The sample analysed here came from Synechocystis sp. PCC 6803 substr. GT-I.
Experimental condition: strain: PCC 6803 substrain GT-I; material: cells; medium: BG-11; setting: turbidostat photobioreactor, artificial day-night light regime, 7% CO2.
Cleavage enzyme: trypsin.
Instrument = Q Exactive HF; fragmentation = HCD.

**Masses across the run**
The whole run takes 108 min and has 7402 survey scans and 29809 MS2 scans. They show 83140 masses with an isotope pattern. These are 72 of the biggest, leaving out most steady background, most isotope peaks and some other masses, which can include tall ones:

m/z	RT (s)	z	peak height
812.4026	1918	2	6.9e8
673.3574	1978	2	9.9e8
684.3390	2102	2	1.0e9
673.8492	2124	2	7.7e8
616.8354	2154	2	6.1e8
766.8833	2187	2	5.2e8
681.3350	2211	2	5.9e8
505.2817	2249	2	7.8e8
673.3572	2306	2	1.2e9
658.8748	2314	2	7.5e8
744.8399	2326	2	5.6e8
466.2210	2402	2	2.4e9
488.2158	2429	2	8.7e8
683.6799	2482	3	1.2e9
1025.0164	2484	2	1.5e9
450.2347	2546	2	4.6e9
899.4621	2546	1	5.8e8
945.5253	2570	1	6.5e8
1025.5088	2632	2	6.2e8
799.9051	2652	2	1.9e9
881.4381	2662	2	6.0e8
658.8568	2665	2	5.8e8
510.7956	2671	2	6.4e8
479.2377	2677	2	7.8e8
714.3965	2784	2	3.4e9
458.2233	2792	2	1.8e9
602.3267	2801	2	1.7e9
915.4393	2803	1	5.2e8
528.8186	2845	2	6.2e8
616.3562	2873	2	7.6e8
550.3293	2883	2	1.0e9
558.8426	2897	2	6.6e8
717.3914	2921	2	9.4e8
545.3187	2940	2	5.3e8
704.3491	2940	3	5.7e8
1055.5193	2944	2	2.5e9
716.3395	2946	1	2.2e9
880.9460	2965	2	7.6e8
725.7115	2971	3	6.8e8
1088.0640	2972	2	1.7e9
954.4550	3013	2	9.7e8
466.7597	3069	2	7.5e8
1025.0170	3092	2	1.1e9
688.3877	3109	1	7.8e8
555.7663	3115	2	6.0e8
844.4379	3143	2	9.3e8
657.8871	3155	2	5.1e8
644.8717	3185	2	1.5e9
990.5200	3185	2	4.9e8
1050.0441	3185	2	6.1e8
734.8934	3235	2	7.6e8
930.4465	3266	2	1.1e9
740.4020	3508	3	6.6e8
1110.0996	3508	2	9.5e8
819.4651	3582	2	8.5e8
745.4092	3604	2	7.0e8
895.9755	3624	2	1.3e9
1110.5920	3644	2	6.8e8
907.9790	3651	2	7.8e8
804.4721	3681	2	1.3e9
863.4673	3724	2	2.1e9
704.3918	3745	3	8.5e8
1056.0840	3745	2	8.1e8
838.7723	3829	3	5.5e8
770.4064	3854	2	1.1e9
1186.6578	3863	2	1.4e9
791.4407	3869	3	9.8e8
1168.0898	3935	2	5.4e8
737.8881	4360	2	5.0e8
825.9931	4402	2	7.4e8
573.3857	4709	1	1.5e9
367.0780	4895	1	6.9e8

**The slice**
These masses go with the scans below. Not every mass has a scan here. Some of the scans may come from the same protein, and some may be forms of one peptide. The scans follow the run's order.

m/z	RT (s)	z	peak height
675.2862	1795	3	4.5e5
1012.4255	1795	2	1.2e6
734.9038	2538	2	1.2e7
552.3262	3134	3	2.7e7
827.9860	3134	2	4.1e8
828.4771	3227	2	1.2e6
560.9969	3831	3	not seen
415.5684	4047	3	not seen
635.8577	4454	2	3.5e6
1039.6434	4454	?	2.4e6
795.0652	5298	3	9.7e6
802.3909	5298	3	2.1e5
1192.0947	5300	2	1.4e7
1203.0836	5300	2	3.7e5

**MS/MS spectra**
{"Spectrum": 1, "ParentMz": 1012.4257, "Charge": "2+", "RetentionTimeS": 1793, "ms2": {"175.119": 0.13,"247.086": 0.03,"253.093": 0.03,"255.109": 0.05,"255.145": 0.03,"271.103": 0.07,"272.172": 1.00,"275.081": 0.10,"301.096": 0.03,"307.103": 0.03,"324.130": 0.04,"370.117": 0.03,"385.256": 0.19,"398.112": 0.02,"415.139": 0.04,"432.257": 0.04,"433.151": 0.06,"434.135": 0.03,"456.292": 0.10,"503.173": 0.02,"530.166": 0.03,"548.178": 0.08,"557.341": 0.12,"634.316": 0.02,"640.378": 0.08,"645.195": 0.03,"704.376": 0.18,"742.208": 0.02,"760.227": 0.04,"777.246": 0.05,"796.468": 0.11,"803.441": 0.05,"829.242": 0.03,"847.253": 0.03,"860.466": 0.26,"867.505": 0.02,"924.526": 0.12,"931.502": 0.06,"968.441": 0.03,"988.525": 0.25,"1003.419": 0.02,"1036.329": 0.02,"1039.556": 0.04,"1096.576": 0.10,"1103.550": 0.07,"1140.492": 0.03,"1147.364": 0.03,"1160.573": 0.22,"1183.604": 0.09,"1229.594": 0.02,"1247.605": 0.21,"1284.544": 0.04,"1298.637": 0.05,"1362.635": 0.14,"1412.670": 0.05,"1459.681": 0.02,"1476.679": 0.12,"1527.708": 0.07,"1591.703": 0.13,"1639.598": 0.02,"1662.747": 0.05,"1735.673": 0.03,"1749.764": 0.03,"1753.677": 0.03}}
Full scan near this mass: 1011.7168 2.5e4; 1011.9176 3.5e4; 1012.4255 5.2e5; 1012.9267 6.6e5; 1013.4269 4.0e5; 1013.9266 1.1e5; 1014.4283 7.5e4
Explained peaks: 175.119 y1, 272.172 y2, 385.256 y3, 456.292 y4, 557.341 y5, 704.376 y6, 803.441 y7, 860.466 y8, 931.502 y9, 988.525 y10, 1103.550 y11, 1160.573 y12, 1247.605 y13, 1362.635 y14, 1476.679 y15, 1591.703 y16, 1662.747 y17, 1749.764 y18, 275.081 b3, 433.151 b5, 548.178 b6, 777.246 b8, 1036.329 b11, 1639.598 b18, 255.145 y2-NH3, 640.378 y6-CH4SO, 796.468 y8-CH4SO, 867.505 y9-CH4SO, 924.526 y10-CH4SO, 1039.556 y11-CH4SO, 1096.576 y12-CH4SO, 1183.604 y13-CH4SO, 1229.594 y13-H2O, 1298.637 y14-CH4SO, 1412.670 y15-CH4SO, 1527.708 y16-CH4SO, 415.139 b5-H2O, 530.166 b6-H2O, 645.195 b7-NH3, 760.227 b8-NH3, 847.253 b9-NH3, 1147.364 b13-NH3, 247.086 a3, 1003.419 precursor-H2O++, 434.135 C[+57.0215]SAD internal
Peptide call: GGC[+57.0215]SADNDSGDGAGVM[+15.9949]TAIPR
Posterior probability: 0.99
From: Ferredoxin-dependent glutamate synthase 2 (gltS, P55038)

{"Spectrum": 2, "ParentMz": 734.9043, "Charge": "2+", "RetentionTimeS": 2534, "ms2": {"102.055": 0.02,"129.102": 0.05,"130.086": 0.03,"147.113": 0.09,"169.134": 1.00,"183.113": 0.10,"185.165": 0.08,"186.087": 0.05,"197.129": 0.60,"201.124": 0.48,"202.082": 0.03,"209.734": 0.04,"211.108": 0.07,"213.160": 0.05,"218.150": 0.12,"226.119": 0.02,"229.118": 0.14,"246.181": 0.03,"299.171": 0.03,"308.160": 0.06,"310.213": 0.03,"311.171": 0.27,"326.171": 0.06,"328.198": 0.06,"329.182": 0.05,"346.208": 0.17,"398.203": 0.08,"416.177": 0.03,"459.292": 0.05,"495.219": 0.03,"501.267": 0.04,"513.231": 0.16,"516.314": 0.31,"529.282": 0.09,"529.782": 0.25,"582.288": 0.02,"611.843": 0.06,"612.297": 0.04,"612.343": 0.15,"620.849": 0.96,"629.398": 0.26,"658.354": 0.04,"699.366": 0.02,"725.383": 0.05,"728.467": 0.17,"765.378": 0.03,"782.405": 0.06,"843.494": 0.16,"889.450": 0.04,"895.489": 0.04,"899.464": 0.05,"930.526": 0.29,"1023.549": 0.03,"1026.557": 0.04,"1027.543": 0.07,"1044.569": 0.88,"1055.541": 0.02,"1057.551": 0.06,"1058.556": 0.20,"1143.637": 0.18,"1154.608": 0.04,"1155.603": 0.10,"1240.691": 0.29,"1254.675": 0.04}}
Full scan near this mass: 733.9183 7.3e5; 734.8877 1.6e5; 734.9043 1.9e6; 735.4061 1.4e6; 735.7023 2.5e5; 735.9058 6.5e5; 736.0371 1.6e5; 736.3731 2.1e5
Explained peaks: 147.113 y1, 218.150 y2, 346.208 y3, 459.292 y4, 516.314 y5, 629.398 y6, 728.467 y7, 843.494 y8, 930.526 y9, 1044.569 y10, 1143.637 y11, 1240.691 y12, 620.849 y12++, 229.118 b2, 326.171 b3, 129.102 y1-H2O, 130.086 y1-NH3, 328.198 y3-H2O, 329.182 y3-NH3, 1026.557 y10-H2O, 1027.543 y10-NH3, 611.843 y12-H2O++, 211.108 b2-H2O, 308.160 b3-H2O, 102.055 a1, 201.124 a2, 169.134 VP-CO internal, 185.165 VL-CO internal, 197.129 VP internal, 202.082 NS internal, 213.160 VL internal, 299.171 GIQ internal, 311.171 PVN internal, 398.203 PVNS internal, 416.177 VNSD internal, 513.231 PVNSD internal, 612.297 PVNSDV internal
Peptide call: EVPVNSDVLGIQAK
Posterior probability: 0.99
From: Ferredoxin-dependent glutamate synthase 2 (gltS, P55038)

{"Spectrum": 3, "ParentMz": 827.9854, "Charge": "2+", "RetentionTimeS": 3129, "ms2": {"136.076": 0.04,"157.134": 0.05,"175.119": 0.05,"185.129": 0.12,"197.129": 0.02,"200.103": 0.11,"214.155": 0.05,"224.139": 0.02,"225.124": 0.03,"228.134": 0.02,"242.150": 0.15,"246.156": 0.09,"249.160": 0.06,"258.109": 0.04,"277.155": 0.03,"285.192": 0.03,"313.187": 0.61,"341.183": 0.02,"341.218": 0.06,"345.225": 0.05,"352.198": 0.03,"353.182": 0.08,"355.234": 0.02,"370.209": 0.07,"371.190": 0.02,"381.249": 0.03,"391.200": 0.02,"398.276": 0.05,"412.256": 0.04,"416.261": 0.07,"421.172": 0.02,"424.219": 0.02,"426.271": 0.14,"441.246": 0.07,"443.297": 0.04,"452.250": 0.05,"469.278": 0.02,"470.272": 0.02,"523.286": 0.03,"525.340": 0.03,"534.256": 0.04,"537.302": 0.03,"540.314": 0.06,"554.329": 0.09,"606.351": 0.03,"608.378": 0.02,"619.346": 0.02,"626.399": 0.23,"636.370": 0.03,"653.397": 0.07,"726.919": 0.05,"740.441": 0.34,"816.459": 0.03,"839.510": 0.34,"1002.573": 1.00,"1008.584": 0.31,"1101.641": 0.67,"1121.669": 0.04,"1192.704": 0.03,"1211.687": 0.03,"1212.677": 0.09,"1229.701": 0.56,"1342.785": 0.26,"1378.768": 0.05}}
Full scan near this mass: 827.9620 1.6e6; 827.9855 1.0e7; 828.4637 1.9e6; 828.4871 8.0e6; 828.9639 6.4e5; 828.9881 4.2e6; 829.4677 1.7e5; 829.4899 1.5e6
Explained peaks: 175.119 y1, 246.156 y2, 345.225 y3, 416.261 y4, 626.399 y6, 740.441 y7, 839.510 y8, 1002.573 y9, 1101.641 y10, 1229.701 y11, 1342.785 y12, 185.129 b2, 313.187 b3, 426.271 b4, 554.329 b5, 653.397 b6, 816.459 b7, 1212.677 y11-NH3, 537.302 b5-NH3, 636.370 b6-NH3, 157.134 a2, 285.192 a3, 398.276 a4, 200.103 AQ internal, 214.155 QL-CO internal, 228.134 QV internal, 242.150 QL internal, 341.218 LQV internal, 355.234 IAVA internal, 370.209 QLQ internal, 381.249 PIAV internal, 391.200 QVY internal, 441.246 AQLQ internal, 469.278 QLQV internal, 136.076 immonium Y
Peptide call: IAQLQVYVNPIAVAR
Posterior probability: 0.99
From: CyanoQ (psbQ, P73048)
Apparently also in the isolation window: YIGEAIPLTNIPTPR/2 at m/z 827.96, with 277.155 b2, 470.272 y4, 534.256 b5, 1008.584 y9, 1121.669 y10, 1192.704 y11, 1378.768 y13

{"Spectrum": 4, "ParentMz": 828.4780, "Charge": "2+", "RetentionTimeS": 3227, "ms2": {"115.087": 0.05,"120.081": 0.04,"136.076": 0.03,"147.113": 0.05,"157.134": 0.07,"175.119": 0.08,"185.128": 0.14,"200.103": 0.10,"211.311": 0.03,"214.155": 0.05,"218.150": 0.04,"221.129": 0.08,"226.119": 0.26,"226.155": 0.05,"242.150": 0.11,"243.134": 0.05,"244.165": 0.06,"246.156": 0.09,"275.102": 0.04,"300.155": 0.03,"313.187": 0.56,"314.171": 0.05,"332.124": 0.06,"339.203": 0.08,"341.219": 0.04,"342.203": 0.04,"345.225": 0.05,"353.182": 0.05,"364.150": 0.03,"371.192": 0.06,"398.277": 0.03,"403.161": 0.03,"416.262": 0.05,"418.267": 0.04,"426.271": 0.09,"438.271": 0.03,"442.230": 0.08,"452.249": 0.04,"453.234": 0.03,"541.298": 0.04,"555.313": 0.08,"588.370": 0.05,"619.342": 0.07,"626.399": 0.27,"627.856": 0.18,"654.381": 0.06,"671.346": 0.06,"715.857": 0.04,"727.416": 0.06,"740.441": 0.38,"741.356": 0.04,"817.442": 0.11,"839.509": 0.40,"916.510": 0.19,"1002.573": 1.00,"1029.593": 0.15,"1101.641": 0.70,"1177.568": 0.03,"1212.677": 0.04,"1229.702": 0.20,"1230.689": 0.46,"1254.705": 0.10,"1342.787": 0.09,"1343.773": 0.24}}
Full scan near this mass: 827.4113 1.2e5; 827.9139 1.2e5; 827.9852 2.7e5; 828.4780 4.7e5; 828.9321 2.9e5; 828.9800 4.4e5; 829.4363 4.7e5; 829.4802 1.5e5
Against scan 3, this peptide measures about 0.99 Da heavier. Shared peaks include that scan's y2, y3, y4, y6, y7, y8, y9 and y10. Moved by the same mass: scan 3's b5 to 555.313, b6 to 654.381, b7 to 817.442, y11 to 1230.689, y12 to 1343.773.
Explained peaks: 175.119 y1, 246.156 y2, 345.225 y3, 416.262 y4, 626.399 y6, 740.441 y7, 839.509 y8, 1002.573 y9, 1101.641 y10, 1230.689 y11, 1343.773 y12, 185.128 b2, 313.187 b3, 426.271 b4, 555.313 b5, 654.381 b6, 817.442 b7, 916.510 b8, 157.134 a2, 398.277 a4, 200.103 AQ internal, 214.155 QL-CO internal, 242.150 QL internal, 243.134 LQ[+0.9840] internal, 342.203 LQ[+0.9840]V internal, 371.192 QLQ[+0.9840] internal, 442.230 AQLQ[+0.9840] internal, 136.076 immonium Y
Peptide call: IAQLQ[+0.9840]VYVNPIAVAR
Posterior probability: 0.99
From: CyanoQ (psbQ, P73048)

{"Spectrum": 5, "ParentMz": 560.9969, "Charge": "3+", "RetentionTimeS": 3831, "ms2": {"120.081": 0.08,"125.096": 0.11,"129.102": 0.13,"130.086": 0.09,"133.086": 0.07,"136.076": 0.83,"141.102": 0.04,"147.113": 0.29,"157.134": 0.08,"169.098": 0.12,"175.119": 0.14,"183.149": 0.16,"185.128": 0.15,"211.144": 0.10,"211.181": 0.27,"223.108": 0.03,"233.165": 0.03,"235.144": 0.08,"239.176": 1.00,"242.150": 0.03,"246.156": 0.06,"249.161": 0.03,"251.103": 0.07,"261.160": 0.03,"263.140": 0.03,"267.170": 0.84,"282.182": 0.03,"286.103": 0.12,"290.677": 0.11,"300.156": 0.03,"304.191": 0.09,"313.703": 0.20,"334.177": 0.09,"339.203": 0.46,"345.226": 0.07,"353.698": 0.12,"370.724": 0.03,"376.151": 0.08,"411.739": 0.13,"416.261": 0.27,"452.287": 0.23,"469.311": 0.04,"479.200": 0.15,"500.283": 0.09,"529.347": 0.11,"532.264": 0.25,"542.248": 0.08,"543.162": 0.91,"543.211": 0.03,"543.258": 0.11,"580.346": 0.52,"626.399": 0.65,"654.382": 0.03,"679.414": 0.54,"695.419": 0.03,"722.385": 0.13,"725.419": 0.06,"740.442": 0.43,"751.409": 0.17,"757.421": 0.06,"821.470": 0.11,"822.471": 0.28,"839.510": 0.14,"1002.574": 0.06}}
Against scan 3, the neutral mass is about 26.01 Da heavier. Recurring here: that scan's y1, y2, y3, y4, y6, y7, y8 and y9. Moved by the same mass: that scan's b2 to 211.144, b3 to 339.203, b4 to 452.287, b5 to 580.346, b6 to 679.414.
Explained peaks: 175.119 y1, 246.156 y2, 345.226 y3, 416.261 y4, 529.347 y5, 626.399 y6, 313.703 y6++, 740.442 y7, 370.724 y7++, 839.510 y8, 1002.574 y9, 211.144 b2, 339.203 b3, 452.287 b4, 580.346 b5, 679.414 b6, 183.149 a2, 157.134 IA-CO internal, 185.128 IA internal, 235.144 VY-CO internal, 242.150 QL internal, 263.140 VY internal, 282.182 PIA internal, 136.076 immonium Y
Peptide call: [+26.0157]-IAQLQVYVNPIAVAR
Posterior probability: 0.90
From: CyanoQ (psbQ, P73048)

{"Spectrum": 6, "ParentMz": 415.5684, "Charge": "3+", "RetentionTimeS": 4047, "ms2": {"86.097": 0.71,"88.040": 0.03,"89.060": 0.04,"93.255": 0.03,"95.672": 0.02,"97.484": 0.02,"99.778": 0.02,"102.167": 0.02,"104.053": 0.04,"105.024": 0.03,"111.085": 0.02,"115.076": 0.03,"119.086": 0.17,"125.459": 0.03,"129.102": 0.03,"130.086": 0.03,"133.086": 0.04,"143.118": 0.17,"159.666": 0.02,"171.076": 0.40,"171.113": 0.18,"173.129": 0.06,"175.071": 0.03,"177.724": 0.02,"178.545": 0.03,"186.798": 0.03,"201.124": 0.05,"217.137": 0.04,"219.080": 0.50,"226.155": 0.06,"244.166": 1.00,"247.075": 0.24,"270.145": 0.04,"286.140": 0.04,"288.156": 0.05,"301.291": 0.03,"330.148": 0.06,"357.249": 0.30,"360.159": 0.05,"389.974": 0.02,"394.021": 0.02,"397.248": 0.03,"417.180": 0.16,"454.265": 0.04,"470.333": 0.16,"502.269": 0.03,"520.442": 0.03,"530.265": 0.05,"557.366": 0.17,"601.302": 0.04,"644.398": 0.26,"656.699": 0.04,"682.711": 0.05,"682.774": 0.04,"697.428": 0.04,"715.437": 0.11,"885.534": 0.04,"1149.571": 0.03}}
Explained peaks: 244.166 y2, 357.249 y3, 470.333 y4, 557.366 y5, 644.398 y6, 715.437 y7, 885.534 y9, 247.075 b2, 360.159 b3, 417.180 b4, 530.265 b5, 601.302 b6, 129.102 y1-H2O, 130.086 y1-NH3, 226.155 y2-H2O, 697.428 y7-H2O, 88.040 a1, 219.080 a2, 502.269 a5, 143.118 LG-CO internal, 171.113 LG internal, 173.129 SL-CO internal, 175.071 SS internal, 201.124 SL internal, 270.145 SSL-H2O internal, 288.156 SSL internal, 86.097 immonium L/I, 104.053 immonium M
Peptide call: DMLGLASSLLPK
Posterior probability: 0.99
From: CyanoQ (psbQ, P73048)

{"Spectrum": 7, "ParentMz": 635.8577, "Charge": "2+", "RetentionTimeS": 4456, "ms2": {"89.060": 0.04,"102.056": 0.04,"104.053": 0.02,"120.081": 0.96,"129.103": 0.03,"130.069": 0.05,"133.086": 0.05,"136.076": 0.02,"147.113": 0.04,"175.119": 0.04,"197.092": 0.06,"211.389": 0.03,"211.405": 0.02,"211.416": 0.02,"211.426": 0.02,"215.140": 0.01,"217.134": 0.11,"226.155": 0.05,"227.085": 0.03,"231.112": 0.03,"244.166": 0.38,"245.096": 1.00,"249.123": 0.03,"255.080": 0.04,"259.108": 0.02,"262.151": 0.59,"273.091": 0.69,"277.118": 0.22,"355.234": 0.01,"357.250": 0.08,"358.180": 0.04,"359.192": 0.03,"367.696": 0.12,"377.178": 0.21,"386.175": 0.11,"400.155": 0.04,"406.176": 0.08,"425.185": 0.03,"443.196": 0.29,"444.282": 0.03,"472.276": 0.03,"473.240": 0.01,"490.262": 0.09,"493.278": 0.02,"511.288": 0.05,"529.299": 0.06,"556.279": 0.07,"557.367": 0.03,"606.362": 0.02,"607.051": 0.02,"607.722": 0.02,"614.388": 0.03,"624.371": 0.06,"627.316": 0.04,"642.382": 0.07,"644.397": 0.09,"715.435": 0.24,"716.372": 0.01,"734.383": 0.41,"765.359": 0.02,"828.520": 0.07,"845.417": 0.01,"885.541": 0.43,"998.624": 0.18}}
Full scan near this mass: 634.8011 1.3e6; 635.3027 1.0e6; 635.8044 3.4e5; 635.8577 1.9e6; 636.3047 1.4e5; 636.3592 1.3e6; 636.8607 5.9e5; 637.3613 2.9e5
Relative to scan 6, the neutral mass is about 26.02 Da heavier. Recurring here: that scan's y2, y3, y5, y6, y7 and y9. Shifted by that mass: scan 6's b2 to 273.091, b3 to 386.175, b4 to 443.196, b5 to 556.279, b6 to 627.316.
Explained peaks: 147.113 y1, 244.166 y2, 357.250 y3, 557.367 y5, 644.397 y6, 715.435 y7, 828.520 y8, 885.541 y9, 998.624 y10, 273.091 b2, 386.175 b3, 443.196 b4, 556.279 b5, 627.316 b6, 129.103 y1-H2O, 226.155 y2-H2O, 255.080 b2-H2O, 425.185 b4-H2O, 245.096 a2, 358.180 a3, 355.234 LGLA internal, 359.192 LASS internal, 104.053 immonium M
Peptide call: [+26.0157]-DMLGLASSLLPK
Posterior probability: 0.80
From: CyanoQ (psbQ, P73048), if the peptide is right

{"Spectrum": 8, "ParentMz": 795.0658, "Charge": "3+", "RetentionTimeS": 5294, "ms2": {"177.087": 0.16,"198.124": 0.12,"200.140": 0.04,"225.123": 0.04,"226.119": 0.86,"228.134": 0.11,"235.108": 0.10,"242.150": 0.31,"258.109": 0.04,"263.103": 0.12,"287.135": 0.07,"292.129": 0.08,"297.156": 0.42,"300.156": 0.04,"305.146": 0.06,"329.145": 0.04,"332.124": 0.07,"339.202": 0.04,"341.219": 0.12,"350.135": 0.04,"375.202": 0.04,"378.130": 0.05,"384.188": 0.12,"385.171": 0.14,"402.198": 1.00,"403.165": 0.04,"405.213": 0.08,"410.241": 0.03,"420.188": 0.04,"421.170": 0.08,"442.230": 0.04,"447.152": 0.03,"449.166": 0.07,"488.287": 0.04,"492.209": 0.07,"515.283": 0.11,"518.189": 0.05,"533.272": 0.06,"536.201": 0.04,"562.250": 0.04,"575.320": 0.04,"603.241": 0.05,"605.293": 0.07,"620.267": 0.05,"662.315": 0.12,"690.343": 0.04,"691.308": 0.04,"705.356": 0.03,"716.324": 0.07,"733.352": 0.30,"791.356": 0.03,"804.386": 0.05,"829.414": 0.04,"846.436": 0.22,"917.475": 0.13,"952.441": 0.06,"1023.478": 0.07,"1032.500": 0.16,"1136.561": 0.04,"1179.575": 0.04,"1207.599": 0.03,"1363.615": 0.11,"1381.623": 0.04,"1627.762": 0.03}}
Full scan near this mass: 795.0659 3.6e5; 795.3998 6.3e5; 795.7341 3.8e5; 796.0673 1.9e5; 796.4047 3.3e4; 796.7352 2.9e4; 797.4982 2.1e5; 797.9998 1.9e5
Explained peaks: 177.087 y2, 305.146 y3, 402.198 y4, 515.283 y5, 242.150 b2, 405.213 b3, 533.272 b4, 662.315 b5, 733.352 b6, 846.436 b7, 917.475 b8, 1032.500 b9, 1179.575 b10, 1381.623 b12, 287.135 y3-H2O, 384.188 y4-H2O, 385.171 y4-NH3, 225.123 b2-NH3, 716.324 b6-NH3, 829.414 b7-NH3, 1363.615 b12-H2O, 705.356 a6, 198.124 PQ-CO internal, 200.140 LN-CO internal, 226.119 PQ internal, 228.134 LN internal, 235.108 SF internal, 258.109 QE internal, 263.103 DF internal, 292.129 QY internal, 297.156 PQA internal, 300.156 LAD internal, 329.145 QEA internal, 332.124 FDS-H2O internal, 339.202 LPQ internal, 341.219 LNL internal, 350.135 FDS internal, 375.202 FLN internal, 378.130 DFD internal, 410.241 LPQA internal, 420.188 QYQ internal, 421.170 YQE internal, 442.230 QEAL internal, 449.166 ADFD internal, 488.287 FLNL internal, 492.209 YQEA internal
Peptide call: IQYQEALADFDSFLNLLPQAS
Posterior probability: 0.99
From: CyanoQ (psbQ, P73048)

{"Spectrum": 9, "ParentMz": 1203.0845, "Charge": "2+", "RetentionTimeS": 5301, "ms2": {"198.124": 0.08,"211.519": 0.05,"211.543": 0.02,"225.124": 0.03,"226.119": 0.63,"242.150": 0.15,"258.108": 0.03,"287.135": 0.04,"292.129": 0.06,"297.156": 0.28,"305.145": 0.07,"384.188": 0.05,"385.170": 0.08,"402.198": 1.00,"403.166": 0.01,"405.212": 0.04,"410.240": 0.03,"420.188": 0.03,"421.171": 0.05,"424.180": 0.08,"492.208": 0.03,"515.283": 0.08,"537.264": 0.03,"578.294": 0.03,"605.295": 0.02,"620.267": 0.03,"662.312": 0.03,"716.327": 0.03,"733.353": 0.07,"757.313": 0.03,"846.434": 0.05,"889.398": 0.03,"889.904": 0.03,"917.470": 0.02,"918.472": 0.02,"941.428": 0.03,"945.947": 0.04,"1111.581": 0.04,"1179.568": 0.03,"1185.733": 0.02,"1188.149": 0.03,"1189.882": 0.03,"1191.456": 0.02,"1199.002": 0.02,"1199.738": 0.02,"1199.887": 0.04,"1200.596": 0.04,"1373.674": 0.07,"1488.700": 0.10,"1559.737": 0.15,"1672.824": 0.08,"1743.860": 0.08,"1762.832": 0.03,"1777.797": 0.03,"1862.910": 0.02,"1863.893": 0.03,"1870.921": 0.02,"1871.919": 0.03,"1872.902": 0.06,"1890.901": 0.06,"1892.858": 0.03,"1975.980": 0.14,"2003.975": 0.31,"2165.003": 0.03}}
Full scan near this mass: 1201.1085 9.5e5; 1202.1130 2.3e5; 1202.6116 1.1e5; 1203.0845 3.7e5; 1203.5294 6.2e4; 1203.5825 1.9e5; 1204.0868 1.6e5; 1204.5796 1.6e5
Relative to scan 8, the neutral mass is about 21.98 Da heavier. Recurring here: that scan's b5, b6, b7, b8, b10, y3, y4 and y5.
Explained peaks: 305.145 y3, 402.198 y4, 515.283 y5, 1373.674 y12, 1488.700 y13, 1559.737 y14, 1672.824 y15, 1743.860 y16, 1872.902 y17, 242.150 b2, 405.212 b3, 662.312 b5, 733.353 b6, 846.434 b7, 917.470 b8, 1179.568 b10, 1777.797 b15, 1890.901 b16, 2003.975 b17, 287.135 y3-H2O, 384.188 y4-H2O, 385.170 y4-NH3, 225.124 b2-NH3, 716.327 b6-NH3, 1975.980 a17, 198.124 PQ-CO internal, 226.119 PQ internal, 258.108 QE internal, 292.129 QY internal, 297.156 PQA internal, 410.240 LPQA internal, 420.188 QYQ internal, 421.171 YQE internal, 492.208 YQEA internal, 918.472 b8 13C
Peptide call: IQYQEALADFDSFLNLLPQAS with a sodium ion in place of a proton (+21.982 Da); the site is not settled
Posterior probability: 0.90
From: CyanoQ (psbQ, P73048)

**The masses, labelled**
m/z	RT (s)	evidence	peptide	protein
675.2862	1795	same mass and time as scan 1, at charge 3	GGC[+57.0215]SADNDSGDGAGVM[+15.9949]TAIPR	gltS
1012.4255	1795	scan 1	GGC[+57.0215]SADNDSGDGAGVM[+15.9949]TAIPR	gltS
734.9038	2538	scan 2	EVPVNSDVLGIQAK	gltS
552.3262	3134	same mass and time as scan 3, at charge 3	IAQLQVYVNPIAVAR	psbQ
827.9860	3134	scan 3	IAQLQVYVNPIAVAR	psbQ
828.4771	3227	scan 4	IAQLQ[+0.9840]VYVNPIAVAR	psbQ
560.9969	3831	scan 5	[+26.0157]-IAQLQVYVNPIAVAR	psbQ
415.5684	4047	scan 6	DMLGLASSLLPK	psbQ
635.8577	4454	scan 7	[+26.0157]-DMLGLASSLLPK (uncertain)	psbQ, if the peptide is right
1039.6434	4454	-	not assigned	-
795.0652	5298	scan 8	IQYQEALADFDSFLNLLPQAS	psbQ
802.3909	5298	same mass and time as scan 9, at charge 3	IQYQEALADFDSFLNLLPQAS, carrying a sodium ion in place of a proton (+21.982 Da) at an undetermined site	psbQ
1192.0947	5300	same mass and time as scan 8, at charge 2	IQYQEALADFDSFLNLLPQAS	psbQ
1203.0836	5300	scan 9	IQYQEALADFDSFLNLLPQAS and a sodium ion in place of a proton (+21.982 Da), position not fixed by the fragments	psbQ

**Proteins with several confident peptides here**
- Scans 1 and 2: 2 peptides of Ferredoxin-dependent glutamate synthase 2 (gltS, P55038). These scans cover residues 68-88 and 145-158 of its 1556 residues.
- Scans 3, 4, 5, 6, 8 and 9: 3 peptides of CyanoQ (psbQ, P73048). These scans cover residues 38-52, 85-96 and 129-149 of its 149 residues. Scan 7 may belong here too.